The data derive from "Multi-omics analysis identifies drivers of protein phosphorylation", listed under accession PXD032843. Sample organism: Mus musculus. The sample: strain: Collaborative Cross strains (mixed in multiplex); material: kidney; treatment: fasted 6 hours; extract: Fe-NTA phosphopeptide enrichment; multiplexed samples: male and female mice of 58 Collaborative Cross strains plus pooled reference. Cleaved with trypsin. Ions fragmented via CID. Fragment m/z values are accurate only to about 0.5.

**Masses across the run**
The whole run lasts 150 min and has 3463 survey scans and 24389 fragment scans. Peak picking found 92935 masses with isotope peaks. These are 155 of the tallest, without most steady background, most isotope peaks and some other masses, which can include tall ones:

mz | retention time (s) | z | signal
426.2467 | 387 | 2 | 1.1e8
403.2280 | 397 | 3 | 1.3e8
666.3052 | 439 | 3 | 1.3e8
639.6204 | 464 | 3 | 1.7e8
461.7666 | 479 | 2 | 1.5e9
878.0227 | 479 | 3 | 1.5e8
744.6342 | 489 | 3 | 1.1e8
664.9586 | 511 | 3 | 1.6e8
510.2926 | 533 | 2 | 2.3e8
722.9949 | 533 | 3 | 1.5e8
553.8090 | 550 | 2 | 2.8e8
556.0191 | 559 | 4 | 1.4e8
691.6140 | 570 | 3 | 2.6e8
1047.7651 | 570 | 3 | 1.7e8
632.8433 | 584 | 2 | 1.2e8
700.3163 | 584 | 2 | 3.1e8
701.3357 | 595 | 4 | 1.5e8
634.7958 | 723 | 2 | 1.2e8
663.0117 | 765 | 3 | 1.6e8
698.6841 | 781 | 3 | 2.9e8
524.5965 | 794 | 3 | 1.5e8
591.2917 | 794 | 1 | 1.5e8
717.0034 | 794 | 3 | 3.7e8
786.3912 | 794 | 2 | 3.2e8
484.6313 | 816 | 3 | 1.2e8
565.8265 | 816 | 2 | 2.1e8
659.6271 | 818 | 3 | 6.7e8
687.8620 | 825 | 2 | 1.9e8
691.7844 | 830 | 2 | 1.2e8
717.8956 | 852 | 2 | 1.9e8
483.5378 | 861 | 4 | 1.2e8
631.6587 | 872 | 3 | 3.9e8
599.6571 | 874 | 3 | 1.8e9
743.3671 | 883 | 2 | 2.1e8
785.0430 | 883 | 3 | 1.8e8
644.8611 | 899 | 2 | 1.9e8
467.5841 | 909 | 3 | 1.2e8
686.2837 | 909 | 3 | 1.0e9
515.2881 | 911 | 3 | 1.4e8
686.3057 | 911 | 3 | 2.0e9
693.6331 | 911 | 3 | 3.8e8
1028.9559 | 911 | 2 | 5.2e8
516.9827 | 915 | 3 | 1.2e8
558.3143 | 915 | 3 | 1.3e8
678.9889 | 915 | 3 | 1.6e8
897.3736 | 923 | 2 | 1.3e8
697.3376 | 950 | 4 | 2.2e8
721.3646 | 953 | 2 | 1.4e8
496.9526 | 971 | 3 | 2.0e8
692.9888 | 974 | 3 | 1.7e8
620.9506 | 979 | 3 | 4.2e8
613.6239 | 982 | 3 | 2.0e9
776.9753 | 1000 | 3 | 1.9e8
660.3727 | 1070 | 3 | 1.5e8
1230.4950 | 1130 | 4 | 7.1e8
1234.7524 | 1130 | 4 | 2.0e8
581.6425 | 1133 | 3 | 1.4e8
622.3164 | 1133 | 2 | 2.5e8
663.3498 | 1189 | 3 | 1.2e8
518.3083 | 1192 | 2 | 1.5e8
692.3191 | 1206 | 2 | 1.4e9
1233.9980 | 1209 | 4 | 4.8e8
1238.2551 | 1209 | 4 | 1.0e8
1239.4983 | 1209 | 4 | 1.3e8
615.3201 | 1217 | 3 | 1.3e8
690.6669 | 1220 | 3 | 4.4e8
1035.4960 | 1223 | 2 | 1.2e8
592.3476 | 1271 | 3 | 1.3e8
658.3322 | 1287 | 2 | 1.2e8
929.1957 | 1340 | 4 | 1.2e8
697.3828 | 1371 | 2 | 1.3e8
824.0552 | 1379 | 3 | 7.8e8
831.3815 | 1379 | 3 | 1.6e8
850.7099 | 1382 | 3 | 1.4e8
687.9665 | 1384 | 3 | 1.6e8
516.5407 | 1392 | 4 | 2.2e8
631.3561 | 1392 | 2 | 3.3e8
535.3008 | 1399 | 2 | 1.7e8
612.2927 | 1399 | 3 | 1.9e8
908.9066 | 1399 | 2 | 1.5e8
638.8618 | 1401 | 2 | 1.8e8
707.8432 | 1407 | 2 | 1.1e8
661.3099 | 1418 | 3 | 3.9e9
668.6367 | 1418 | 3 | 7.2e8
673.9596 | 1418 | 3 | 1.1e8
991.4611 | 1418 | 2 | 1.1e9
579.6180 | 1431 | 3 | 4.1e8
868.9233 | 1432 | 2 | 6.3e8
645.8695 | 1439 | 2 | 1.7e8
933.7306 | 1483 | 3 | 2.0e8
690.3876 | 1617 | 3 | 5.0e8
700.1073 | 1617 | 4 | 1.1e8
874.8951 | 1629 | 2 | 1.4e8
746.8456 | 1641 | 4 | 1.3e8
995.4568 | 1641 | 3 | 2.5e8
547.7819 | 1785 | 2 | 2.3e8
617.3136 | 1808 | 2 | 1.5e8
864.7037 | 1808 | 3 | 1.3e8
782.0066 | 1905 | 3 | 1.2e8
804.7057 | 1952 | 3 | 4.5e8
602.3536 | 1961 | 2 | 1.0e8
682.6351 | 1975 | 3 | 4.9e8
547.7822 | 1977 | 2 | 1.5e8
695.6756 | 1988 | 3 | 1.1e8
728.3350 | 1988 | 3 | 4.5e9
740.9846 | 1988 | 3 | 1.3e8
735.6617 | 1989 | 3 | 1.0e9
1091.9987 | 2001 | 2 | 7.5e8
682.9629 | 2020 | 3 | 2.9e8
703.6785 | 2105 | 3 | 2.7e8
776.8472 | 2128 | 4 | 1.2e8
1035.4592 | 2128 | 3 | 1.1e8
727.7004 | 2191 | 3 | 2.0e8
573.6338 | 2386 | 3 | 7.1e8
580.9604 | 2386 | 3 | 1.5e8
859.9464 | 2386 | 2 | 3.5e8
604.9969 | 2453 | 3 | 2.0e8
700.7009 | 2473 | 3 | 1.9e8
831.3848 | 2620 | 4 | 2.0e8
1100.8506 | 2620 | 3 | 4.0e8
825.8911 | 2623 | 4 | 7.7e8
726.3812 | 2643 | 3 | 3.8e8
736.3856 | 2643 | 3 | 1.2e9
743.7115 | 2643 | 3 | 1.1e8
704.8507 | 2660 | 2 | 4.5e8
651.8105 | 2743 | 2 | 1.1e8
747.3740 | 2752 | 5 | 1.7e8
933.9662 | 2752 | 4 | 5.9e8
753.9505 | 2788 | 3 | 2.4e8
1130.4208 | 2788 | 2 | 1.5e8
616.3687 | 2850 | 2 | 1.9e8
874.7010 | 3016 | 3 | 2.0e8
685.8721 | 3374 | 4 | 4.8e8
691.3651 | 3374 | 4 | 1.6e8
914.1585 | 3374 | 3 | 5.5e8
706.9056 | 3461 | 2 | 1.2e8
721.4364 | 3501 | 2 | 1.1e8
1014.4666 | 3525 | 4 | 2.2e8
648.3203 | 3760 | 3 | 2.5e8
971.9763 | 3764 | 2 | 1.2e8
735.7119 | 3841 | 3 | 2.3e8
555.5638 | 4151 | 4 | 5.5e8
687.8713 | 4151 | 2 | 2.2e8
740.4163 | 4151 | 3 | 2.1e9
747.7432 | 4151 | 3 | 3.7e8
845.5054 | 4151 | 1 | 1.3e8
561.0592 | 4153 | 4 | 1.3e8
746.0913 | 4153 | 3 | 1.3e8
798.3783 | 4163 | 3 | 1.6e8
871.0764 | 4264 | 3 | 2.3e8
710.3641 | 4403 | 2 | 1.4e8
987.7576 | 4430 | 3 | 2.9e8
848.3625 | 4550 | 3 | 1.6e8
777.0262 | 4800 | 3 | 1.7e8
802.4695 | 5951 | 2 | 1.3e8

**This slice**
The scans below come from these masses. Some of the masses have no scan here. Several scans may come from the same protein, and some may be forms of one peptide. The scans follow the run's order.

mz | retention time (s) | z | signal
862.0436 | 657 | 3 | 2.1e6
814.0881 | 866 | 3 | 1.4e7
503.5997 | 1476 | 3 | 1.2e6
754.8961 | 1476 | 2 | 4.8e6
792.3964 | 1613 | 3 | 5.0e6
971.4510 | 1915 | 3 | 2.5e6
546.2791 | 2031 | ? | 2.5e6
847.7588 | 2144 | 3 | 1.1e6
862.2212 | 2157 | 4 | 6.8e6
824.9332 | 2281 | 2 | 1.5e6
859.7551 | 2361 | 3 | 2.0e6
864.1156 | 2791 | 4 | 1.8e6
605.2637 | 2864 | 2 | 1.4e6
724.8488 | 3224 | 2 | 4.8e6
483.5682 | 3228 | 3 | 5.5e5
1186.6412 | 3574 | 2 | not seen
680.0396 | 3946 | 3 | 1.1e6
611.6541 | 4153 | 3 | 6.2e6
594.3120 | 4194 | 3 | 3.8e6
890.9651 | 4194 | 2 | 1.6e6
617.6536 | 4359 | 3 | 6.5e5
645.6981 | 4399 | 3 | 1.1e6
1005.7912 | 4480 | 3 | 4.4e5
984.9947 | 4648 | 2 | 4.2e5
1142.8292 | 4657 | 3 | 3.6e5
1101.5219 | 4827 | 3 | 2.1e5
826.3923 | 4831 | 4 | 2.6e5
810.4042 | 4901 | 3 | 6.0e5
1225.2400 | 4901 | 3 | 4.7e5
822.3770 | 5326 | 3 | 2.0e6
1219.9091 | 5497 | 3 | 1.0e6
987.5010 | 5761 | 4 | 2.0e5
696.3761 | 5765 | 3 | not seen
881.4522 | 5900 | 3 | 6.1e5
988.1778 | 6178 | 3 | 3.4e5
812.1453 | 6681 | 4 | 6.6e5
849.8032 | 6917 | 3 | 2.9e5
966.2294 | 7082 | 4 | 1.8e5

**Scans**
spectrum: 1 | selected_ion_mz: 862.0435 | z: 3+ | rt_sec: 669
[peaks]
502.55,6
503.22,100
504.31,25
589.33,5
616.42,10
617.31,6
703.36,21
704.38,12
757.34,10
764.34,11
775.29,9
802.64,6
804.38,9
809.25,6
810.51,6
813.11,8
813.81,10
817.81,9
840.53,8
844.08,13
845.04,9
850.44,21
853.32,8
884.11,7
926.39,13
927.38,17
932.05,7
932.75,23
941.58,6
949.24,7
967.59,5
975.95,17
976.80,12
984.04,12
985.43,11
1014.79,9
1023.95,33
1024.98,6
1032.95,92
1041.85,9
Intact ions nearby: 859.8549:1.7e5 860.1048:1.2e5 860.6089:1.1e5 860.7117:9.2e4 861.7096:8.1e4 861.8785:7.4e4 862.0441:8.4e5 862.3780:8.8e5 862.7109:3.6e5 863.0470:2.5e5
Proposed peptide: [+304.2071]-SQS[+79.9663]PAASDC[+57.0215]SSSSSSASLPSSGR
Confidence: leaning, 65%
Next best: [+304.2071]-S[+79.9663]QSPAASDC[+57.0215]SSSSSSASLPSSGR (doubtful, 10%); something else (doubtful, 25%)
Matched peaks under the best match: {"503.22": "y5", "1032.95": "y21^2+", "1023.95": "y21-18^2+", "504.31": "y5 isotope", "703.36": "y7", "975.95": "b17-18^2+", "926.39": "b6", "704.38": "y7 isotope", "984.04": "y21-98^2+", "813.81": "b14-98^2+", "616.42": "y6", "757.34": "b5-98 or y8-17", "1041.85": "b18^2+", "775.29": "b12^2+", "853.32": "b14-18^2+", "941.58": "b16^2+", "589.33": "b3-98"}

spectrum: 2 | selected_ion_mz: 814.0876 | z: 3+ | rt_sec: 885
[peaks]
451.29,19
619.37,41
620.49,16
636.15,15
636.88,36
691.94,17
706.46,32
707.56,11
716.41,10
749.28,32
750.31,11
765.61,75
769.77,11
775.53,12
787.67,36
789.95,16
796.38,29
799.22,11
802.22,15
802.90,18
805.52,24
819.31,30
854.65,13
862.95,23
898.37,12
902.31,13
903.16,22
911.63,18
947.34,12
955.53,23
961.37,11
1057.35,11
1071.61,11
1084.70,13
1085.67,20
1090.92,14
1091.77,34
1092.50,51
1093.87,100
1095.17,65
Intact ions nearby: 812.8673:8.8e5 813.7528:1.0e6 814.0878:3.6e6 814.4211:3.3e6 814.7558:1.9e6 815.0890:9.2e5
Proposed peptide: [+304.2071]-ENSAAPSPGRPQSAS[+79.9663]PAK[+304.2071]
Confidence: leaning, 80%
Next best: [+304.2071]-ENSAAPSPGRPQS[+79.9663]ASPAK[+304.2071] (doubtful, 20%)
Matched peaks under the best match: {"619.37": "y3", "706.46": "b4", "749.28": "b12^2+", "451.29": "y1", "911.63": "b15^2+", "691.94": "y10^2+", "620.49": "y3 isotope", "854.65": "y15-98^2+", "947.34": "y16^2+", "707.56": "b4 isotope", "961.37": "b7", "1071.61": "y8-98"}

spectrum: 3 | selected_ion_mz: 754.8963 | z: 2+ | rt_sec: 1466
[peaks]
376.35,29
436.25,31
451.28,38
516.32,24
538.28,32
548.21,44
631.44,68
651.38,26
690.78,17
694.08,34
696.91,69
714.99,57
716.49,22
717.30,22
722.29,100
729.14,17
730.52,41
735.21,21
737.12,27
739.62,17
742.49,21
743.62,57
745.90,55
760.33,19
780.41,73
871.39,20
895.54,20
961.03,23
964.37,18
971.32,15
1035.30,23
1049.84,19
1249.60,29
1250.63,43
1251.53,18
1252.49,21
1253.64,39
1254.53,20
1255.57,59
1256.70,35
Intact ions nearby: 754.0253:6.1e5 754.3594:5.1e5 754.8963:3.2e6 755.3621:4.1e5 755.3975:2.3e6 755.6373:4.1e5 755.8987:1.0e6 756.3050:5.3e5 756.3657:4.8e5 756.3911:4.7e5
Proposed peptide: [+304.2071]-AAS[+79.9663]DELSK[+304.2071]
Confidence: confident, 99%
Next best: none
Matched peaks: {"780.41": "y4", "745.90": "parent-18^2+", "451.28": "y1", "538.28": "y2", "376.35": "b1", "651.38": "y3", "516.32": "b3-98", "895.54": "y5", "760.33": "b5-98", "964.37": "y6-98", "729.14": "b4", "971.32": "b6"}

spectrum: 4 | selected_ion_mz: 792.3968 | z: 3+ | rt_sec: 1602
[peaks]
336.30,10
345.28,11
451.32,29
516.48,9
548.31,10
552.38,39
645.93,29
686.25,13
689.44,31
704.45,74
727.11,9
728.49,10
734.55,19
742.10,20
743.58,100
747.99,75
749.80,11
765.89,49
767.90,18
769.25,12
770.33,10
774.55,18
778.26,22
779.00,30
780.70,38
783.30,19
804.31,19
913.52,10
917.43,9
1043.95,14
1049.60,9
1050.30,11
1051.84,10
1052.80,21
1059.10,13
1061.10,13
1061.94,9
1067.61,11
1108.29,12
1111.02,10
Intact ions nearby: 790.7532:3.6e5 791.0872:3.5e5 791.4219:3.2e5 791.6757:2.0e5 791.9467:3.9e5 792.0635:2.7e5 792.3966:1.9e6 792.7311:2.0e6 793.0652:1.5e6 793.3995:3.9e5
Proposed peptide: [+304.2071]-ENSS[+79.9663]PSVTSANLDHTK[+304.2071]
Confidence: tentative, 45%
Next best: [+304.2071]-ENSSPS[+79.9663]VTSANLDHTK[+304.2071] (doubtful, 30%); [+304.2071]-ENS[+79.9663]SPSVTSANLDHTK[+304.2071] (doubtful, 10%); [+304.2071]-ENSSPSVTS[+79.9663]ANLDHTK[+304.2071] (doubtful, 5%)
Matched peaks under the best match: {"704.45": "b4-98", "552.38": "y2", "689.44": "y3", "451.32": "y1", "645.93": "y9^2+", "804.31": "y4", "345.28": "y3^2+", "548.31": "b2", "516.48": "y6^2+", "917.43": "y5"}

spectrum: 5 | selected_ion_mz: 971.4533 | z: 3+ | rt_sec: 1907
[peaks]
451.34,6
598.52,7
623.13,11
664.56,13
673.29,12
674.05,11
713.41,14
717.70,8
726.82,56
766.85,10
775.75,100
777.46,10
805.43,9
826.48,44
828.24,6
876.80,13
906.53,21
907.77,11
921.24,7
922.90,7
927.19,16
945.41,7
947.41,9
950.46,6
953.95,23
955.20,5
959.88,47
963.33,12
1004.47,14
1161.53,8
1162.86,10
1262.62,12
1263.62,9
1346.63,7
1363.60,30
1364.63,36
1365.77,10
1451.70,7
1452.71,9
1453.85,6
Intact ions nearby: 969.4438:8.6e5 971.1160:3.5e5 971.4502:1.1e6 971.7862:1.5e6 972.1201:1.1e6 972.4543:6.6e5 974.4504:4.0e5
Proposed peptide: [+304.2071]-EENQTGPTTTPS[+79.9663]DTQDLDM[+15.9949]K[+304.2071]
Confidence: tentative, 50%
Next best: [+304.2071]-EENQTGPTTTPSDT[+79.9663]QDLDM[+15.9949]K[+304.2071] (tentative, 45%)
Matched peaks under the best match: {"775.75": "y10^2+", "726.82": "y9^2+ or y10-98^2+", "826.48": "y4", "1363.60": "b10", "906.53": "b5", "927.19": "y13^2+", "713.41": "y3", "876.80": "y12^2+", "1262.62": "b9", "963.33": "b6", "673.29": "b10-18^2+", "1263.62": "b9 isotope", "1452.71": "y9", "805.43": "b4", "1161.53": "b8", "1346.63": "b10-17", "1451.70": "y10-98", "598.52": "y2", "945.41": "b6-18", "1453.85": "y9 isotope", "451.34": "y1", "955.20": "y15-98^2+"}

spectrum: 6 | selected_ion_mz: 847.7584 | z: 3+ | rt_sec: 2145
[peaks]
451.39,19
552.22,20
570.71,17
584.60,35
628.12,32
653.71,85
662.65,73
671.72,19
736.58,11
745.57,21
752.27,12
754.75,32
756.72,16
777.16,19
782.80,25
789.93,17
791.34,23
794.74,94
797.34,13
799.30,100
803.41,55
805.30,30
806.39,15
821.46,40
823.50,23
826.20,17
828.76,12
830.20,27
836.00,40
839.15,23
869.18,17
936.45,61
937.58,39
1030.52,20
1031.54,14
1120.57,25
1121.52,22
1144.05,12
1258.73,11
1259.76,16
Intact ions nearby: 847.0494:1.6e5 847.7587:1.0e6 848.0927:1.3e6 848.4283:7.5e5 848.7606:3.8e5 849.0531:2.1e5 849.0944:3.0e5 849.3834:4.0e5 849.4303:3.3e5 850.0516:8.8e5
Proposed peptide: [+304.2071]-GWQEPQHSS[+79.9663]PSPSVTTK[+304.2071]
Confidence: leaning, 70%
Next best: [+304.2071]-GWQEPQHSSPS[+79.9663]PSVTTK[+304.2071] (doubtful, 20%); [+304.2071]-GWQEPQHS[+79.9663]SPSPSVTTK[+304.2071] (doubtful, 5%)
Matched peaks under the best match: {"662.65": "b9-98^2+", "936.45": "y6", "803.41": "b11^2+", "937.58": "y6 isotope", "584.60": "b7^2+", "628.12": "b8^2+", "754.75": "b11-98^2+", "805.30": "b4", "1120.57": "y8", "1121.52": "y8 isotope", "552.22": "y2", "1030.52": "b6", "451.39": "y1", "869.18": "y13^2+", "756.72": "y11^2+", "806.39": "b4 isotope", "1031.54": "b6 isotope", "752.27": "y4"}

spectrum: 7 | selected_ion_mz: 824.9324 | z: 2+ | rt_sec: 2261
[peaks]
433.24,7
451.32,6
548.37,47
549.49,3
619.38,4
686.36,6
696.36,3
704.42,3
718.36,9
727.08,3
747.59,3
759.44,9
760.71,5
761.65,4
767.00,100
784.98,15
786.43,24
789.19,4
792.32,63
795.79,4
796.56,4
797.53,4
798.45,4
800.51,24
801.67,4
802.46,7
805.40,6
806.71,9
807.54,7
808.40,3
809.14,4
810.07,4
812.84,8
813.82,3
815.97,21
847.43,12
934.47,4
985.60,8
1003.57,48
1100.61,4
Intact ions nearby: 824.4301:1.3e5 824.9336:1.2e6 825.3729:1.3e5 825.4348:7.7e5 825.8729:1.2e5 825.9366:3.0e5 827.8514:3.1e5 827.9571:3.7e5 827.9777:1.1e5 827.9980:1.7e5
Proposed peptide: [+304.2071]-QWVESS[+79.9663]PK[+304.2071]
Confidence: fairly confident, 95%
Next best: none
Matched peaks: {"1003.57": "b6-98", "548.37": "y2", "815.97": "parent-18^2+", "847.43": "b4", "718.36": "b3", "433.24": "b1", "802.46": "y4", "451.32": "y1", "619.38": "b2", "1100.61": "b7-98", "934.47": "b5", "549.49": "y2 isotope", "704.42": "y4-98"}

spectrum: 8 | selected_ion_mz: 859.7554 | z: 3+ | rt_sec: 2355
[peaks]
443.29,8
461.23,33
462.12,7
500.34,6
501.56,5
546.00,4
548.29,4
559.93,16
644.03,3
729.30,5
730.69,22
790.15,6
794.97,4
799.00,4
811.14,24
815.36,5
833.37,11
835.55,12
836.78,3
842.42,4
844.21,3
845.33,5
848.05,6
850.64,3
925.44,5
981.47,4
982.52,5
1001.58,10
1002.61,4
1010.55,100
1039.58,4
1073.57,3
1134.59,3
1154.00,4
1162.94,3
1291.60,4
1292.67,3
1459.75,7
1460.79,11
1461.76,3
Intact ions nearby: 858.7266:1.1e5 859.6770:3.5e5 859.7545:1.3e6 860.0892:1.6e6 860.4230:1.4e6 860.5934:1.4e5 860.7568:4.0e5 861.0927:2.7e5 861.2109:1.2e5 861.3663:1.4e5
Proposed peptide: [+304.2071]-SS[+79.9663]PPVEHPAGTSTTDNDVIIR
Confidence: leaning, 75%
Next best: [+304.2071]-S[+79.9663]SPPVEHPAGTSTTDNDVIIR (doubtful, 15%)
Matched peaks under the best match: {"461.23": "b2-98", "730.69": "y14^2+", "559.93": "b7^2+", "462.12": "b2-98 isotope", "1459.75": "y14", "500.34": "y4", "981.47": "b6", "799.00": "y15^2+", "1291.60": "y12", "1039.58": "b17^2+", "1292.67": "y12 isotope", "644.03": "b9^2+"}

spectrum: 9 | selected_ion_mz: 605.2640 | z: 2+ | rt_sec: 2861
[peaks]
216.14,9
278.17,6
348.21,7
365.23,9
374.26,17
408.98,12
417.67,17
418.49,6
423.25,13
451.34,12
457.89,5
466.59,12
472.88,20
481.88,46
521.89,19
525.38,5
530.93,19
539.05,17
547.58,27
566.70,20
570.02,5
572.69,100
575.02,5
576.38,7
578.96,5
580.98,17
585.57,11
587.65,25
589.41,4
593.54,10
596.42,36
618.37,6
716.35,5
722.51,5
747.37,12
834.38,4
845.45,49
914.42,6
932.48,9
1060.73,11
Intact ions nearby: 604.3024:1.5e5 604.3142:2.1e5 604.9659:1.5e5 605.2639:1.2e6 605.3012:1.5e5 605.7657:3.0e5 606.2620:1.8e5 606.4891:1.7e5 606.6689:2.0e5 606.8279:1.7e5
Proposed peptide: [+304.2071]-IS[+79.9663]MESQM
Confidence: confident, 99%
Next best: none
Matched peaks: {"845.45": "b4", "481.88": "b6-98^2+", "596.42": "parent-18^2+", "747.37": "b4-98", "365.23": "y3", "932.48": "b5", "348.21": "y3-17", "914.42": "b5-18", "278.17": "y2", "618.37": "b3-98", "716.35": "b3", "834.38": "b5-98"}

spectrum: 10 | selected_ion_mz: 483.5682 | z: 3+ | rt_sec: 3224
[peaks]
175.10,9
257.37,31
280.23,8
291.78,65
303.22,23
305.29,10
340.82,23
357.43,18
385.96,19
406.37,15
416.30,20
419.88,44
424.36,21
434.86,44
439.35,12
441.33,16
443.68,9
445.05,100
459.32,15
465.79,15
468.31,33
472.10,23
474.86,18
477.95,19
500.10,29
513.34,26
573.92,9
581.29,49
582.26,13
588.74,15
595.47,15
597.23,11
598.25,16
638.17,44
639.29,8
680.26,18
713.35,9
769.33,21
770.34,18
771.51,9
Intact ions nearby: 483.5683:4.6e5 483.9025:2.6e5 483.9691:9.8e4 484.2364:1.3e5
Proposed peptide: [+304.2071]-FEGMS[+79.9663]PLQR
Confidence: confident, 99%
Next best: none
Matched peaks: {"291.78": "y5-98^2+", "581.29": "b2", "638.17": "b3 or b8^2+", "419.88": "b5-98^2+", "434.86": "y7^2+", "468.31": "b6-98^2+", "257.37": "y4^2+", "513.34": "y4", "340.82": "y5^2+", "303.22": "y2", "769.33": "b4", "416.30": "y3", "357.43": "y6-98^2+", "680.26": "y5", "588.74": "b8-98^2+", "406.37": "y6^2+", "582.26": "b2 isotope", "573.92": "b7^2+", "175.10": "y1", "713.35": "y6-98"}

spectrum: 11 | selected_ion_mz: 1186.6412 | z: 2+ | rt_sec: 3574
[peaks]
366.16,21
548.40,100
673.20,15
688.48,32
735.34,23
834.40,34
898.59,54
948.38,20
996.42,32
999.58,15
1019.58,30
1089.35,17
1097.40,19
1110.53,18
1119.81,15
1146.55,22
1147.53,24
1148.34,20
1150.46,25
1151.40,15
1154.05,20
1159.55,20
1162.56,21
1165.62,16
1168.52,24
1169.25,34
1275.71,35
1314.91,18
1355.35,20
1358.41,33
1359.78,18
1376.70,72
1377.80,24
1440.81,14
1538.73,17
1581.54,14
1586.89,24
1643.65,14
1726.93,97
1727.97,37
Proposed peptide: [+304.2071]-SETLVNAQQTPLGT[+79.9663]PK[+304.2071]
Confidence: confident, 99%
Next best: none
Matched peaks: {"548.40": "y2", "1726.93": "b14-98", "1376.70": "b10", "898.59": "y6-98", "1727.97": "b14-98 isotope", "1275.71": "b9", "834.40": "b5", "996.42": "y6", "688.48": "y4-98", "1019.58": "b7", "1586.89": "b12", "1147.53": "b8", "1377.80": "b10 isotope", "735.34": "b4", "948.38": "b6", "1148.34": "b8 isotope", "1097.40": "y7", "1359.78": "b10-17", "1538.73": "y11", "999.58": "y7-98", "1643.65": "b13", "1440.81": "y11-98"}

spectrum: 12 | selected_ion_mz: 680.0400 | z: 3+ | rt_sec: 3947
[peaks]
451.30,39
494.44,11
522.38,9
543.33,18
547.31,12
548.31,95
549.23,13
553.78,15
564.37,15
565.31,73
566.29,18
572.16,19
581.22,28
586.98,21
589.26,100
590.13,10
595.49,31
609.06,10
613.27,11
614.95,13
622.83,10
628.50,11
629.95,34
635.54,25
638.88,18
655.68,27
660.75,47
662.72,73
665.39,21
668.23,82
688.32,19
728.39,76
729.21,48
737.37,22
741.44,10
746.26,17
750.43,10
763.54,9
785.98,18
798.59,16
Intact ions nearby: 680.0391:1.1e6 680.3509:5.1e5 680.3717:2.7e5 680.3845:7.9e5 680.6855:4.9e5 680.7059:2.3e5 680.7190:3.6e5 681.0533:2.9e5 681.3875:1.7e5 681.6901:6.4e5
Proposed peptide: [+304.2071]-AIS[+79.9663]TGSLASSTINK[+304.2071]
Confidence: doubtful, 25%
Next best: [+304.2071]-AISTGS[+79.9663]LASSTINK[+304.2071] (doubtful, 20%); [+304.2071]-AIST[+79.9663]GSLASSTINK[+304.2071] (doubtful, 10%); something else (tentative, 45%)
Matched peaks under the best match: {"728.39": "b12-18^2+", "565.31": "y2", "451.30": "y1", "737.37": "b12^2+", "586.98": "b9^2+", "566.29": "y2 isotope", "543.33": "b8^2+", "547.31": "y2-18", "494.44": "b8-98^2+"}

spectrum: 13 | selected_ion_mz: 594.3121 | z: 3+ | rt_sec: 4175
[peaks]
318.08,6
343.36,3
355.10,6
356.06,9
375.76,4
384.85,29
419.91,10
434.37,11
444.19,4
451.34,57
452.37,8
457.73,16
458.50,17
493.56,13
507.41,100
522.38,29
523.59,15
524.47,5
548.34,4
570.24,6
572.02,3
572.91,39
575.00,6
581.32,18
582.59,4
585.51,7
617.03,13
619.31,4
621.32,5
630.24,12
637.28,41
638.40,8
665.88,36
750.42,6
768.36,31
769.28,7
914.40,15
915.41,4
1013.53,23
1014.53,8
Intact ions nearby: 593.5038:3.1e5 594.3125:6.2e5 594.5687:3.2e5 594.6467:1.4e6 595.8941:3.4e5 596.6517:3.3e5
Proposed peptide: [+304.2071]-TIS[+79.9663]PMVMDAK[+304.2071]
Confidence: fairly confident, 85%
Next best: [+304.2071]-T[+79.9663]ISPMVMDAK[+304.2071] (doubtful, 10%)
Matched peaks under the best match: {"507.41": "b6^2+", "451.34": "y1", "637.28": "y3", "572.91": "b7^2+", "665.88": "b9^2+", "768.36": "y4", "384.85": "y4^2+", "522.38": "y2", "1013.53": "b6", "581.32": "b8-98^2+", "458.50": "b6-98^2+", "457.73": "b5^2+", "914.40": "b5", "617.03": "b9-98^2+", "630.24": "b8^2+", "434.37": "y5^2+", "1014.53": "b6 isotope", "452.37": "y1 isotope", "638.40": "y3 isotope", "769.28": "y4 isotope", "750.42": "y4-18", "621.32": "b8-18^2+", "548.34": "y7^2+", "915.41": "b5 isotope", "619.31": "y3-18"}

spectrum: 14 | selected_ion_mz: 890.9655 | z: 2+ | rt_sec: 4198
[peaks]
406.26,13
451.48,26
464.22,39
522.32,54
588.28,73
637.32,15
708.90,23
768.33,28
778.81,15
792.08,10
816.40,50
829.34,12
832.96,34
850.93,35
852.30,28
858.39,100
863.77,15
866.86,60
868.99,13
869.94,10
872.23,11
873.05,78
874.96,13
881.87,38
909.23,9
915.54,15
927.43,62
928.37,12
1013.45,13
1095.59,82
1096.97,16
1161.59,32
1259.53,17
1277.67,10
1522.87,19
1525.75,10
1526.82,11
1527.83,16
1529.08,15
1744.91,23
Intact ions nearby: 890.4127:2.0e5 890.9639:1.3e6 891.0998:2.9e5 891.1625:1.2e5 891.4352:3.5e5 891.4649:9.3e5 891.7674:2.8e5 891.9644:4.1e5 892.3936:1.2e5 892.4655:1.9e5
Same neutral mass as scan 13, in a different charge state and at about the same time. Shared peaks include scan 13's b6, y1, y2, y3 and y4.
Proposed peptide: [+304.2071]-TIS[+79.9663]PMVMDAK[+304.2071]
Confidence: confident, 99%
Next best: none
Matched peaks: {"1095.59": "y7", "588.28": "b3-98", "522.32": "y2", "816.40": "b5-98", "881.87": "parent-18^2+", "1161.59": "b8-98", "768.33": "y4", "451.48": "y1", "1259.53": "b8", "637.32": "y3", "915.54": "b6-98", "1013.45": "b6", "406.26": "b1", "1277.67": "y9-98"}

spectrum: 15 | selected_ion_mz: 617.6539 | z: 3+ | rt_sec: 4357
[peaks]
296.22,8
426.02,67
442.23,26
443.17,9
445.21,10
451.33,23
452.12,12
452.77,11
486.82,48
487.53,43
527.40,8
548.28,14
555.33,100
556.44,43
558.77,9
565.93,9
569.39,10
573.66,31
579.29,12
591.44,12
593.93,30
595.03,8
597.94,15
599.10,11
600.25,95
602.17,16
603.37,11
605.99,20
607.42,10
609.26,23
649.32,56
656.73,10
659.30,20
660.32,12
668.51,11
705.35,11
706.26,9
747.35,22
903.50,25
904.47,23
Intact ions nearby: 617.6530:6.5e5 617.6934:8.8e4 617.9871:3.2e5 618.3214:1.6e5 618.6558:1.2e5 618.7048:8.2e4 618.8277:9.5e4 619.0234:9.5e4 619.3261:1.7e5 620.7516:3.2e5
Proposed peptide: [+304.2071]-HIPES[+79.9663]PFGLSGGLR
Confidence: confident, 98%
Next best: none
Matched peaks: {"555.33": "b2", "600.25": "y11^2+", "426.02": "b5-98^2+", "486.82": "y10-98^2+", "556.44": "b2 isotope", "442.23": "b1", "903.50": "y9", "659.30": "y7", "705.35": "y13^2+ or b11-98^2+", "443.17": "b1 isotope"}

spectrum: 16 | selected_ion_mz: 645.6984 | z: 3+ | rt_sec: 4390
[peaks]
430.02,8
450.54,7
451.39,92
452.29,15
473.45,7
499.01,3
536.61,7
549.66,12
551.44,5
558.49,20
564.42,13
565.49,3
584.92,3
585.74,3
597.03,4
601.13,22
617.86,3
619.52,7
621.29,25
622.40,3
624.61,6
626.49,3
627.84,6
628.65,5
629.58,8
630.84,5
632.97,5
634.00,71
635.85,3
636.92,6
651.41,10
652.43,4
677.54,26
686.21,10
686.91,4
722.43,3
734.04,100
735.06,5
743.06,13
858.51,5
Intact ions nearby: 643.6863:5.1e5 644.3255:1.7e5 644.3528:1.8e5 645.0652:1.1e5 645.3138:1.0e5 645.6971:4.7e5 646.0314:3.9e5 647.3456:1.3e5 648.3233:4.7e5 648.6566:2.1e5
Proposed peptide: [+304.2071]-NLNLVSS[+79.9663]TASIK[+304.2071]
Confidence: tentative, 40%
Next best: [+304.2071]-NLNLVSST[+79.9663]ASIK[+304.2071] (doubtful, 35%); [+304.2071]-NLNLVS[+79.9663]STASIK[+304.2071] (doubtful, 15%)
Matched peaks under the best match: {"734.04": "b11-18^2+", "451.39": "y1", "634.00": "b9-18^2+", "677.54": "b10-18^2+", "558.49": "b8-98^2+", "452.29": "y1 isotope", "743.06": "b11^2+", "564.42": "y2", "651.41": "y3", "686.21": "b10^2+", "858.51": "b5", "652.43": "y3 isotope", "722.43": "y4", "565.49": "y2 isotope"}

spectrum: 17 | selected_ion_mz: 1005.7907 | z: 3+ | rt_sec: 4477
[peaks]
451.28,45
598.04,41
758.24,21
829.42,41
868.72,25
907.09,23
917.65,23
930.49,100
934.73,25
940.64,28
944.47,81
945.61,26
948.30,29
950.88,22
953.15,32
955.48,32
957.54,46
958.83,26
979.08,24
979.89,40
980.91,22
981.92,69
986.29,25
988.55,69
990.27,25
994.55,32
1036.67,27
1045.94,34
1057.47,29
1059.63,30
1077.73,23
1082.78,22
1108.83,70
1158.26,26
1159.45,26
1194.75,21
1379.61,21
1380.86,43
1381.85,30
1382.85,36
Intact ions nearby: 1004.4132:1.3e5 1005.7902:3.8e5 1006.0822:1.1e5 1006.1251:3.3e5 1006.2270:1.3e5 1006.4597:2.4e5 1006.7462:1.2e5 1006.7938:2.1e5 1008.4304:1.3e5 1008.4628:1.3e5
Proposed peptide: [+304.2071]-NS[+79.9663]VDLEDYEEQDHLDAC[+57.0215]FK[+304.2071]
Confidence: leaning, 80%
Next best: [+304.2071]-NSVDLEDY[+79.9663]EEQDHLDAC[+57.0215]FK[+304.2071] (doubtful, 15%)
Matched peaks under the best match: {"944.47": "y5", "1108.83": "y15^2+", "451.28": "y1", "829.42": "y4", "598.04": "y7^2+", "979.89": "b13^2+", "1057.47": "y6", "1036.67": "b14^2+", "945.61": "y5 isotope", "1194.75": "y7"}

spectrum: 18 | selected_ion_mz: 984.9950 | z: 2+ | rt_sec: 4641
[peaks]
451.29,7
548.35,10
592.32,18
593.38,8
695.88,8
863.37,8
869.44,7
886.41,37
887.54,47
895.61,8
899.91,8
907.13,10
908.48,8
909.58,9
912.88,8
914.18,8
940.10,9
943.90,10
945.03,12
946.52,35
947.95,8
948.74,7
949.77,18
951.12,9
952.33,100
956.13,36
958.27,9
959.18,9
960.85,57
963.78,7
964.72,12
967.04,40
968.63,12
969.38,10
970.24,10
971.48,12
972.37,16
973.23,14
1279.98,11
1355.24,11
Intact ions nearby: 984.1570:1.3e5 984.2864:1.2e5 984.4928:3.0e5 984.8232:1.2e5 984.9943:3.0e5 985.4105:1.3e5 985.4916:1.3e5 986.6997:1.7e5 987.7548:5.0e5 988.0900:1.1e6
Proposed peptide: none found

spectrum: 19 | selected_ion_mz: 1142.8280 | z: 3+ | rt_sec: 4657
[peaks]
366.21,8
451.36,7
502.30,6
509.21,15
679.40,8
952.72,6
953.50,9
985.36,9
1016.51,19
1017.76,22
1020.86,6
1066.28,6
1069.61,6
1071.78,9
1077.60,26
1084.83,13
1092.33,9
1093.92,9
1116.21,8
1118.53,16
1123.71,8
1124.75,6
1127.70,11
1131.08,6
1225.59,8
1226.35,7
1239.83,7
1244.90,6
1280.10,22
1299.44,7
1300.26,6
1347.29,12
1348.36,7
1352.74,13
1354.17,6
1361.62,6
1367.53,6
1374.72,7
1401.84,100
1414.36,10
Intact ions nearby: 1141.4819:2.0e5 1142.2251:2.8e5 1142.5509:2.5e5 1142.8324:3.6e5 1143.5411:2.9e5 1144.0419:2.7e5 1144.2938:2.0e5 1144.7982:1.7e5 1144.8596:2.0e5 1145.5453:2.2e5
Proposed peptide: [+304.2071]-AGS[+79.9663]PLC[+57.0215]NSNLQDS[+79.9663]EEDVEPPSYHLFR via the M+1 peak
Confidence: doubtful, 30%
Next best: [+304.2071]-AGS[+79.9663]PLC[+57.0215]NS[+79.9663]NLQDSEEDVEPPSYHLFR via the M+1 peak (doubtful, 20%); something else (tentative, 50%)
Matched peaks under the best match: {"1017.76": "y25^3+", "1016.51": "y8", "509.21": "y8^2+", "1127.70": "y9-18 or y18^2+", "985.36": "b15-98^2+", "1092.33": "b17-98^2+", "679.40": "b4-18", "1299.44": "y21-18^2+", "502.30": "b3-98"}

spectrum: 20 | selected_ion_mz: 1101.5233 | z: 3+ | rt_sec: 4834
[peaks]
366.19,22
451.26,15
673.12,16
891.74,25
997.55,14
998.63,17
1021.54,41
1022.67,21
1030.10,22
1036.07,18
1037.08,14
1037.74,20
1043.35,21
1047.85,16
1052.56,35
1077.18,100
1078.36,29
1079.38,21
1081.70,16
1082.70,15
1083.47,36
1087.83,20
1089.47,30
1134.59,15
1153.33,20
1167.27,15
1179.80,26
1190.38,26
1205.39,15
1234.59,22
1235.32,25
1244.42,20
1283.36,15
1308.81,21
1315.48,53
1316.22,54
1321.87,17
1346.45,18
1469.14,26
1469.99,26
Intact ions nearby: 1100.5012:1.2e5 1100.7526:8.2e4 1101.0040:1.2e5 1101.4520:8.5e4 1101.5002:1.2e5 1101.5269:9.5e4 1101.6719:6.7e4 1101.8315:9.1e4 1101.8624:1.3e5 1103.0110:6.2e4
Proposed peptide: [+304.2071]-DPGS[+79.9663]PQLNQEAMADGVEGTPWSAEK[+304.2071]
Confidence: fairly confident, 90%
Next best: none
Matched peaks: {"1316.22": "y22-98^2+", "1021.54": "y6", "1190.38": "b20^2+", "1179.80": "y8", "891.74": "y14^2+", "1022.67": "y6 isotope", "1308.81": "y9", "1321.87": "b9", "1283.36": "b21^2+", "451.26": "y1"}

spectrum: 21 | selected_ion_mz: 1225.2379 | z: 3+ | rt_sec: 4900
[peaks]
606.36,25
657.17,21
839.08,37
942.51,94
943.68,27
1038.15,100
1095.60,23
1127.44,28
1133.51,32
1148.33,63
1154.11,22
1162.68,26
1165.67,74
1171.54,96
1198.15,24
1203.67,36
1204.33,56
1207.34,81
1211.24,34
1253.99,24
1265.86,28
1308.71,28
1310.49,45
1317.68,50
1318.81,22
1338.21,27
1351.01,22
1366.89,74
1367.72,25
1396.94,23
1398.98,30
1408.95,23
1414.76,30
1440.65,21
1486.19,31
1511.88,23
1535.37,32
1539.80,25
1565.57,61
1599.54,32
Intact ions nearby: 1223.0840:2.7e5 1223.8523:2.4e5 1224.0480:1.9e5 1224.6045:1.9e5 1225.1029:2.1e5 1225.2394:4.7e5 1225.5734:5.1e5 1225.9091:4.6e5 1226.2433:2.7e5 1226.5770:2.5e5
Proposed peptide: [+304.2071]-WDSYENM[+15.9949]S[+79.9663]ADGEVLHTQGPVDGSLYAK[+304.2071]
Confidence: tentative, 50%
Next best: [+304.2071]-WDS[+79.9663]YENM[+15.9949]SADGEVLHTQGPVDGSLYAK[+304.2071] (doubtful, 35%); [+304.2071]-WDSY[+79.9663]ENM[+15.9949]SADGEVLHTQGPVDGSLYAK[+304.2071] (doubtful, 5%)
Matched peaks under the best match: {"1038.15": "y17^2+", "942.51": "y6", "1165.67": "y20-98^2+", "1366.89": "b21^2+", "1317.68": "b21-98^2+", "1310.49": "y10", "839.08": "y13^2+", "1211.24": "b18^2+", "1133.51": "b17-98^2+", "1599.54": "b10", "1486.19": "b24-18^2+ or y25-98^2+", "943.68": "y6 isotope", "606.36": "b2", "1539.80": "y12", "1095.60": "y18^2+"}

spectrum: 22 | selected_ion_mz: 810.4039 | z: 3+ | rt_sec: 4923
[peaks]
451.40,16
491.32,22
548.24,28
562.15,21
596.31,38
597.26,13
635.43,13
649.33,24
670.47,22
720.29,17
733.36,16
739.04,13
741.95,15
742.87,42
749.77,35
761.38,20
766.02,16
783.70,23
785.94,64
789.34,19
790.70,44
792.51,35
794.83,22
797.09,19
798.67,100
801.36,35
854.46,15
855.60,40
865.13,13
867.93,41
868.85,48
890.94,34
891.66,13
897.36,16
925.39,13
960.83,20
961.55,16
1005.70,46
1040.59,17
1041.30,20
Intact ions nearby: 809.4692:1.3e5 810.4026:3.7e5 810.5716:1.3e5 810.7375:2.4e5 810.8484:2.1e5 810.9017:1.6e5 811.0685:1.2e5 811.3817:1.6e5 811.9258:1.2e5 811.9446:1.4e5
Proposed peptide: [+304.2071]-GS[+79.9663]PQGSAAELGSGLLASAAASSR
Confidence: tentative, 60%
Next best: [+304.2071]-GSPQGS[+79.9663]AAELGSGLLASAAASSR (doubtful, 20%); [+304.2071]-GSPQGSAAELGS[+79.9663]GLLASAAASSR (doubtful, 10%)
Matched peaks under the best match: {"798.67": "b14^2+", "1005.70": "b19^2+", "855.60": "b15^2+", "890.94": "b16^2+", "649.33": "y7", "491.32": "y5", "670.47": "b11^2+", "562.15": "y6", "1041.30": "b20^2+", "720.29": "y8", "1040.59": "b8", "733.36": "b13-18^2+"}

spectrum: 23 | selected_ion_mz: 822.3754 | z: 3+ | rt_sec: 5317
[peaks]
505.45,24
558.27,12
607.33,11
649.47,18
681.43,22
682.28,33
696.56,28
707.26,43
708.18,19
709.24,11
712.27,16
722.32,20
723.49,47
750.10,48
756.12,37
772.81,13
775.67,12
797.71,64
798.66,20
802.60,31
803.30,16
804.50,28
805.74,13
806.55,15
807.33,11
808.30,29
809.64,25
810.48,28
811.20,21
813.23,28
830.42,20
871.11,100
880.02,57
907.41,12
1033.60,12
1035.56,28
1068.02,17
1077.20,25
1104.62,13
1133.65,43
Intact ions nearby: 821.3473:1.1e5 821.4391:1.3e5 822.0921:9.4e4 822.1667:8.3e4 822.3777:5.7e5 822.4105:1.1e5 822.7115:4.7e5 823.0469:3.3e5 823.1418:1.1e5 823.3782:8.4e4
Proposed peptide: [+304.2071]-SLPEES[+79.9663]GEETDTVDPVTLY
Confidence: tentative, 45%
Next best: [+304.2071]-S[+79.9663]LPEESGEETDTVDPVTLY (doubtful, 10%); something else (tentative, 45%)
Matched peaks under the best match: {"871.11": "b13-18^2+", "880.02": "b13^2+", "707.26": "y6", "1133.65": "b18-18^2+", "1035.56": "b16^2+", "1077.20": "b17-18^2+", "505.45": "b2", "722.32": "b10^2+", "830.42": "b12^2+", "708.18": "y6 isotope", "806.55": "y7", "907.41": "y8"}

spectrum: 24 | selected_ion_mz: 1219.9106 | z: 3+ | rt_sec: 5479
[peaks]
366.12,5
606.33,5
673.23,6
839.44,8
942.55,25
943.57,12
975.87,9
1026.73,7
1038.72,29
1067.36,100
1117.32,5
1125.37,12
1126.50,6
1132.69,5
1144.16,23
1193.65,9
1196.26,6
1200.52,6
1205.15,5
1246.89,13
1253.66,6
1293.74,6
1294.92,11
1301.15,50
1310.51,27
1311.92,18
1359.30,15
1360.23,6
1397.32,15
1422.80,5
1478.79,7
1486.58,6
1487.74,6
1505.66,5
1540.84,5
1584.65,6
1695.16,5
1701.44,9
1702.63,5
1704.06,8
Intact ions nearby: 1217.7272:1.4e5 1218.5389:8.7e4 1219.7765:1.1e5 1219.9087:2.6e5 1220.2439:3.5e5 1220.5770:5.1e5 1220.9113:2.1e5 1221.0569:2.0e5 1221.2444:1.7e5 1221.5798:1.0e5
Proposed peptide: [+304.2071]-WDS[+79.9663]YENMSADGEVLHTQGPVDGSLYAK[+304.2071]
Confidence: doubtful, 30%
Next best: [+304.2071]-WDSYENMS[+79.9663]ADGEVLHTQGPVDGSLYAK[+304.2071] (doubtful, 30%); [+304.2071]-WDSYENMSADGEVLHT[+79.9663]QGPVDGSLYAK[+304.2071] (doubtful, 15%); [+304.2071]-WDSY[+79.9663]ENMSADGEVLHTQGPVDGSLYAK[+304.2071] (doubtful, 10%)
Matched peaks under the best match: {"1301.15": "b20^2+", "1310.51": "b7", "942.55": "y6", "1397.32": "b8", "943.57": "y6 isotope", "1125.37": "b17-98^2+", "839.44": "y13^2+", "1253.66": "y9", "1584.65": "y26^2+", "1293.74": "y10-17", "606.33": "b2"}

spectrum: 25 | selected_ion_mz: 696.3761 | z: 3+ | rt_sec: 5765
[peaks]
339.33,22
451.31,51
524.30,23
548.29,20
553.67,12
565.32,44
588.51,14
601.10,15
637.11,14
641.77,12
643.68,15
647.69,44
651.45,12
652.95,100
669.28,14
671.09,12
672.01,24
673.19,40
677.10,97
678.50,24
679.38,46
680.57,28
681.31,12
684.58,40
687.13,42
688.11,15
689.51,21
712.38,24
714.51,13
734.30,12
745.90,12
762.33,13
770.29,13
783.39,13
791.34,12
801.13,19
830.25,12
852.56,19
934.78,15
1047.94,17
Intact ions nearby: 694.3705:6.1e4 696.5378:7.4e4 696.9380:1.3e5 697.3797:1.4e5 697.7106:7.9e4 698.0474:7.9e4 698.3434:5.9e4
Proposed peptide: [+304.2071]-EELEELQEAFNK[+304.2071]
Confidence: fairly confident, 90%
Next best: none
Matched peaks: {"652.95": "b8^2+", "451.31": "y1", "679.38": "b9-18^2+", "565.32": "y2", "712.38": "y3", "524.30": "b6^2+", "548.29": "y2-17", "588.51": "b7^2+", "762.33": "b10^2+", "783.39": "y4", "641.77": "y8^2+"}

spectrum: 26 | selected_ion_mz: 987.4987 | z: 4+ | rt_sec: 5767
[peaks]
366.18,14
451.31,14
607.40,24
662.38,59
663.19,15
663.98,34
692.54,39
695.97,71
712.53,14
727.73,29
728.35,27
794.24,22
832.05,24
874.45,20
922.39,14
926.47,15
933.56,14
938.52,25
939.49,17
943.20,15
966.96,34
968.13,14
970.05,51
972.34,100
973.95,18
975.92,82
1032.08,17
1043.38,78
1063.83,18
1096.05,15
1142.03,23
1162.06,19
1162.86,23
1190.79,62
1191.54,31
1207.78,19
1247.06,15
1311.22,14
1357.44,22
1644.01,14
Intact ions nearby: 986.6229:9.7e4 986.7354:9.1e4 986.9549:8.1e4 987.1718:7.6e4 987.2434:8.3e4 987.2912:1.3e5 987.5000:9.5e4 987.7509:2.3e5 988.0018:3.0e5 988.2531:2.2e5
Proposed peptide: [+304.2071]-FGQAATM[+15.9949]EGIGAIGGT[+79.9663]PPAFNRPAPGAEFAPNK[+304.2071]
Confidence: fairly confident, 90%
Next best: [+304.2071]-INC[+57.0215]PHC[+57.0215]PRVFPWAS[+79.9663]SLQRHMLTHTGQK[+304.2071] (doubtful, 5%)
Matched peaks under the best match: {"1043.38": "y17^2+", "695.97": "y17^3+", "1190.79": "y20^2+", "662.38": "y3", "692.54": "b11^2+", "607.40": "b9^2+", "832.05": "y21^3+", "794.24": "y20^3+", "1357.44": "b24^2+", "874.45": "y23^3+", "1162.06": "y19^2+", "663.19": "y3 isotope", "1247.06": "y21^2+", "451.31": "y1", "1311.22": "y23^2+"}

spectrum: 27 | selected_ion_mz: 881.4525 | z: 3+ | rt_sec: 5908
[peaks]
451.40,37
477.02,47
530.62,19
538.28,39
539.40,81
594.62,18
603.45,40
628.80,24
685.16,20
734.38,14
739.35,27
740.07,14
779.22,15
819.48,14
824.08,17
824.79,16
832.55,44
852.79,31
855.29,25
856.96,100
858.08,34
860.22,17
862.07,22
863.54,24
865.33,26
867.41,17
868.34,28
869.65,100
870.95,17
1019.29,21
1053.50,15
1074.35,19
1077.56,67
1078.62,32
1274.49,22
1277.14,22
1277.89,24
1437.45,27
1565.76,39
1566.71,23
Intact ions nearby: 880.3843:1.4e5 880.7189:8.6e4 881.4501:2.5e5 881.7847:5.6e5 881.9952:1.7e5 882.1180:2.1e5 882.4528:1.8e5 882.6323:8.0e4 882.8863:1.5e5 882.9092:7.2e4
Proposed peptide: [+304.2071]-LSSS[+79.9663]EWSLYQPLQNSSK[+304.2071]
Confidence: doubtful, 30%
Next best: [+304.2071]-LSS[+79.9663]SEWSLYQPLQNSSK[+304.2071] (doubtful, 30%); [+304.2071]-LS[+79.9663]SSEWSLYQPLQNSSK[+304.2071] (doubtful, 30%); [+304.2071]-LSSSEWS[+79.9663]LYQPLQNSSK[+304.2071] (doubtful, 5%)
Matched peaks under the best match: {"539.40": "y7^2+", "1077.56": "y7", "603.45": "y8^2+", "1565.76": "b10", "538.28": "y2", "451.40": "y1", "1078.62": "y7 isotope", "739.35": "y4", "1437.45": "b9", "628.80": "b8-18^2+", "1566.71": "b10 isotope", "1274.49": "b8", "685.16": "y9^2+", "1074.35": "b6", "867.41": "y5", "1053.50": "b15^2+", "734.38": "b10-98^2+"}

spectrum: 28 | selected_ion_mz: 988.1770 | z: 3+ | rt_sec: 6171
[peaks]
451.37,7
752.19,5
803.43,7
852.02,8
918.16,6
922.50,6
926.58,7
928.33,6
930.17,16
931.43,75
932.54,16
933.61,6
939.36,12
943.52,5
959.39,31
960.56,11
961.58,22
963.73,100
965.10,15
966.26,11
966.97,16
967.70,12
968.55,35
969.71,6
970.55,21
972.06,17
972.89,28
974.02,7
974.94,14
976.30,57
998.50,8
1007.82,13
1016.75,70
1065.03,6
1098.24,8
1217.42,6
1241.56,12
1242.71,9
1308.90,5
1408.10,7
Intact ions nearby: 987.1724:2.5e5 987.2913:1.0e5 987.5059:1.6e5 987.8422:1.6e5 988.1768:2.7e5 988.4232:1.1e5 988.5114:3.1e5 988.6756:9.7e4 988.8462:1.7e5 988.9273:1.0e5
Proposed peptide: [+304.2071]-NSPSLQPPS[+79.9663]PGSSTPALTSGGILGLSR
Confidence: doubtful, 15%
Next best: [+304.2071]-NSPSLQPPSPGSST[+79.9663]PALTSGGILGLSR (doubtful, 15%); [+304.2071]-NSPSLQPPSPGSSTPALTSGGILGLS[+79.9663]R (doubtful, 10%); [+304.2071]-NSPSLQPPSPGSSTPALTS[+79.9663]GGILGLSR (doubtful, 5%); something else (tentative, 55%)
Matched peaks under the best match: {"931.43": "b6", "1016.75": "y21^2+", "932.54": "b6 isotope", "1007.82": "y21-18^2+ or y21-17^2+", "1241.56": "y13", "967.70": "y21-98^2+ or y20^2+", "1242.71": "y13 isotope", "803.43": "b5", "1217.42": "b23-98^2+", "943.52": "y10-17"}

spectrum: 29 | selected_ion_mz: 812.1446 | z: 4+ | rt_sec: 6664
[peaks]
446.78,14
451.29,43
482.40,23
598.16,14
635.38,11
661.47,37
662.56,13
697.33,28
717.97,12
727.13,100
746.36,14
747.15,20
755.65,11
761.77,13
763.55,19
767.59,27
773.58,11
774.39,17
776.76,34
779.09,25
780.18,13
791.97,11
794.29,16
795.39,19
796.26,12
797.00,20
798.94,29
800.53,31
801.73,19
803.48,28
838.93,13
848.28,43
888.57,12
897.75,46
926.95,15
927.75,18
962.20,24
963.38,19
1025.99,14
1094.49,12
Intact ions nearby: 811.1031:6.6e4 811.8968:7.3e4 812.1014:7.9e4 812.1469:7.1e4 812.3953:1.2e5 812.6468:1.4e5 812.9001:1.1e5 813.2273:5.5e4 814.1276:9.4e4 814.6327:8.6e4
Proposed peptide: [+304.2071]-AQMQEAMTQEVSDVFSDTTT[+79.9663]PIK[+304.2071]
Confidence: tentative, 60%
Next best: [+304.2071]-AQMQEAMTQEVSDVFSDTT[+79.9663]TPIK[+304.2071] (doubtful, 15%); [+304.2071]-AQMQEAMTQEVSDVFSDT[+79.9663]TTPIK[+304.2071] (doubtful, 10%); [+304.2071]-AQMQEAMTQEVSDVFS[+79.9663]DTTTPIK[+304.2071] (doubtful, 10%)
Matched peaks under the best match: {"727.13": "b10^2+", "897.75": "y13^2+", "451.29": "y1", "848.28": "y12^2+", "661.47": "y3", "776.76": "b11^2+", "798.94": "y12-98^2+", "767.59": "b11-18^2+", "962.20": "y14^2+", "747.15": "y10^2+", "763.55": "b4", "926.95": "b14^2+", "1025.99": "y15^2+", "746.36": "b4-17", "662.56": "y3 isotope", "1094.49": "b7", "755.65": "y11-98^2+", "635.38": "b3"}

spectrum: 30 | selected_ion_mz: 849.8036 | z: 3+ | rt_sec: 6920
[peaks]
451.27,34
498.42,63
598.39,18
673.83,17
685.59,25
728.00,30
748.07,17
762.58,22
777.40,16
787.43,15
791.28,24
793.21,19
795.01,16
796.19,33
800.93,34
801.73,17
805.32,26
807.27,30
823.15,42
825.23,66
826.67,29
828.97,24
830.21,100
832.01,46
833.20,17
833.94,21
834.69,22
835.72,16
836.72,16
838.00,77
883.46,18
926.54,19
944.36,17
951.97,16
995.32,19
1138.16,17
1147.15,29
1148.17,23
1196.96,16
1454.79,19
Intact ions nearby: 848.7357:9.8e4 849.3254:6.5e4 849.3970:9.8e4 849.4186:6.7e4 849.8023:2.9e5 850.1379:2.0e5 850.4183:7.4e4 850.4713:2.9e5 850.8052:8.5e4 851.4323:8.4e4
Proposed peptide: [+304.2071]-ALRPPSS[+79.9663]PGVFGALQSFK[+304.2071]
Confidence: tentative, 60%
Next best: [+304.2071]-ALRPPS[+79.9663]SPGVFGALQSFK[+304.2071] (doubtful, 25%)
Matched peaks under the best match: {"498.42": "b7-98^2+", "451.27": "y1", "728.00": "y11^2+", "762.58": "b13-98^2+ or y12-98^2+", "926.54": "y5 or b6", "1454.79": "y11", "598.39": "y2", "883.46": "b15-98^2+", "673.83": "b10^2+", "951.97": "y15^2+"}

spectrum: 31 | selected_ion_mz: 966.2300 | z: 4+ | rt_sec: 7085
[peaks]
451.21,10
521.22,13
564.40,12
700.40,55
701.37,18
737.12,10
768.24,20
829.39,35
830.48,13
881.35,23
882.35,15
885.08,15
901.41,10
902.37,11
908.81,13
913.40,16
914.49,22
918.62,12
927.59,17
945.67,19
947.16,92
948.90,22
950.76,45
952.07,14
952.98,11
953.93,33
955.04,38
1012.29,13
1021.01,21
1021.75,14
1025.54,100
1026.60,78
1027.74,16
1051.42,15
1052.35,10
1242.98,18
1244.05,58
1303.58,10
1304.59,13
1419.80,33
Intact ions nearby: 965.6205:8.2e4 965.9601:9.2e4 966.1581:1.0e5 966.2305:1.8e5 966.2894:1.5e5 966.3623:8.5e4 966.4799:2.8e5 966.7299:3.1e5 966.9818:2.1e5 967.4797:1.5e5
Proposed peptide: [+304.2071]-GAMPPAPVPPGTPAPPGPATMMPDGTLGLT[+79.9663]PPTTER
Confidence: tentative, 55%
Next best: something else (tentative, 45%)
Matched peaks: {"1025.54": "b8", "1026.60": "b8 isotope", "700.40": "y6", "829.39": "b6", "881.35": "y7", "701.37": "y6 isotope", "1242.98": "y24^2+", "1051.42": "y9", "882.35": "y7 isotope", "1304.59": "y12-18", "830.48": "b6 isotope", "564.40": "b3", "1052.35": "y9 isotope"}

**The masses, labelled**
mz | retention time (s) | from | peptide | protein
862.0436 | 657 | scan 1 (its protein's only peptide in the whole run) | [+304.2071]-SQS[+79.9663]PAASDC[+57.0215]SSSSSSASLPSSGR (uncertain) | Bag3, if the peptide is right (rests on one peptide)
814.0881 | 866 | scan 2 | [+304.2071]-ENSAAPSPGRPQSAS[+79.9663]PAK[+304.2071] (site uncertain) | Palm
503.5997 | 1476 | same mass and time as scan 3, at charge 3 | [+304.2071]-AAS[+79.9663]DELSK[+304.2071] | Vcl
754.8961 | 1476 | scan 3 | [+304.2071]-AAS[+79.9663]DELSK[+304.2071] | Vcl
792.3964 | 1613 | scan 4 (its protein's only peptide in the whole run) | [+304.2071]-ENSS[+79.9663]PSVTSANLDHTK[+304.2071] (site uncertain) | Ccnk (rests on one peptide)
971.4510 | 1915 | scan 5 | [+304.2071]-EENQTGPTTTPS[+79.9663]DTQDLDM[+15.9949]K[+304.2071] (site uncertain) | Palm
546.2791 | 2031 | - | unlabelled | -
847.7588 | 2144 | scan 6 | [+304.2071]-GWQEPQHSS[+79.9663]PSPSVTTK[+304.2071] (site uncertain) | Ptpn13
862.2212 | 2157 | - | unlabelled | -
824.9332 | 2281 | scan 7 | [+304.2071]-QWVESS[+79.9663]PK[+304.2071] | Tns3
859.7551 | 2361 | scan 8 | [+304.2071]-SS[+79.9663]PPVEHPAGTSTTDNDVIIR (site uncertain) | Rai14
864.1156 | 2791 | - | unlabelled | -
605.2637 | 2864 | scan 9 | [+304.2071]-IS[+79.9663]MESQM | Kcnj16
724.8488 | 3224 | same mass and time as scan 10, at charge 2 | [+304.2071]-FEGMS[+79.9663]PLQR | Bola1
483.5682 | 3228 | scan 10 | [+304.2071]-FEGMS[+79.9663]PLQR | Bola1
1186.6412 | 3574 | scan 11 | [+304.2071]-SETLVNAQQTPLGT[+79.9663]PK[+304.2071] | Palm
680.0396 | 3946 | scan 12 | [+304.2071]-AIS[+79.9663]TGSLASSTINK[+304.2071] (only a guess) | Ptpn13, if the peptide is right
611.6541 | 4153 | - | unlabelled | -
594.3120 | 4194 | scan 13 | [+304.2071]-TIS[+79.9663]PMVMDAK[+304.2071] (site uncertain) | Vcl
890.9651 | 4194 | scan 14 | [+304.2071]-TIS[+79.9663]PMVMDAK[+304.2071] | Vcl
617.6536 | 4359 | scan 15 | [+304.2071]-HIPES[+79.9663]PFGLSGGLR | Ptpn13
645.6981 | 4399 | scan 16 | [+304.2071]-NLNLVSS[+79.9663]TASIK[+304.2071] (site uncertain) | Arhgap35
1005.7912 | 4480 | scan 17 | [+304.2071]-NS[+79.9663]VDLEDYEEQDHLDAC[+57.0215]FK[+304.2071] (site uncertain) | Phf2
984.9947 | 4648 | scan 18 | unlabelled | -
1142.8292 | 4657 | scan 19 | [+304.2071]-AGS[+79.9663]PLC[+57.0215]NSNLQDS[+79.9663]EEDVEPPSYHLFR via the M+1 peak (only a guess) | Arhgap35, if the peptide is right
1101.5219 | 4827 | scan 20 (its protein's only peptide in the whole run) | [+304.2071]-DPGS[+79.9663]PQLNQEAMADGVEGTPWSAEK[+304.2071] | Rcsd1 (rests on one peptide)
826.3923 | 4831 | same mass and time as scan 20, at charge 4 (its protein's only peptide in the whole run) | [+304.2071]-DPGS[+79.9663]PQLNQEAMADGVEGTPWSAEK[+304.2071] | Rcsd1 (rests on one peptide)
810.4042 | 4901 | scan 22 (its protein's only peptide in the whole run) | [+304.2071]-GS[+79.9663]PQGSAAELGSGLLASAAASSR (site uncertain) | Foxc1 (rests on one peptide)
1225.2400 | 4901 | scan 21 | [+304.2071]-WDSYENM[+15.9949]S[+79.9663]ADGEVLHTQGPVDGSLYAK[+304.2071] (site uncertain) | Tns3
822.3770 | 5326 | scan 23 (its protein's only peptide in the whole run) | [+304.2071]-SLPEES[+79.9663]GEETDTVDPVTLY (only a guess) | Itih2, if the peptide is right (rests on one peptide)
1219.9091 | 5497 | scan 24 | [+304.2071]-WDS[+79.9663]YENMSADGEVLHTQGPVDGSLYAK[+304.2071] (site uncertain) | Tns3
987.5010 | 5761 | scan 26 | [+304.2071]-FGQAATM[+15.9949]EGIGAIGGT[+79.9663]PPAFNRPAPGAEFAPNK[+304.2071] | Nono
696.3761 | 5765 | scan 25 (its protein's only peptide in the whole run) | [+304.2071]-EELEELQEAFNK[+304.2071] | Pls1 (rests on one peptide)
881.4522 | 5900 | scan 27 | [+304.2071]-LSSS[+79.9663]EWSLYQPLQNSSK[+304.2071] (site uncertain) | Ptpn13
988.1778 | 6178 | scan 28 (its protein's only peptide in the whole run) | [+304.2071]-NSPSLQPPS[+79.9663]PGSSTPALTSGGILGLSR (only a guess) | Arhgef40, if the peptide is right (rests on one peptide)
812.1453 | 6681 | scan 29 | [+304.2071]-AQMQEAMTQEVSDVFSDTTT[+79.9663]PIK[+304.2071] (site uncertain) | Vcl
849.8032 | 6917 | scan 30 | [+304.2071]-ALRPPSS[+79.9663]PGVFGALQSFK[+304.2071] (site uncertain) | Phf2
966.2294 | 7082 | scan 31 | [+304.2071]-GAMPPAPVPPGTPAPPGPATMMPDGTLGLT[+79.9663]PPTTER (uncertain) | Nono, if the peptide is right

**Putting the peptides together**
- Scans 2, 5 and 11: 3 peptides of Paralemmin-1 (Palm, Q9Z0P4). These scans cover residues 110-127, 132-147 and 354-373 of its 383 residues.
- Scans 3, 13, 14 and 29: 3 peptides of Vinculin (Vcl, Q64727). These scans cover residues 585-607 and 785-802 of its 1066 residues.
- Scans 6, 15 and 27: 3 peptides of Tyrosine-protein phosphatase non-receptor type 13 (Ptpn13, Q64512). These scans cover residues 928-944, 1217-1230 and 1263-1279 of its 2453 residues. Scan 12 may belong here too.
- Scans 7, 21 and 24: 2 peptides of Tensin-3 (Tns3, Q5SSZ5). These scans cover residues 330-356 and 941-948 of its 1440 residues.
- Scans 17 and 30: 2 peptides of Lysine-specific demethylase PHF2 (Phf2, Q9WTU0). These scans cover residues 645-662 and 847-865 of its 1096 residues.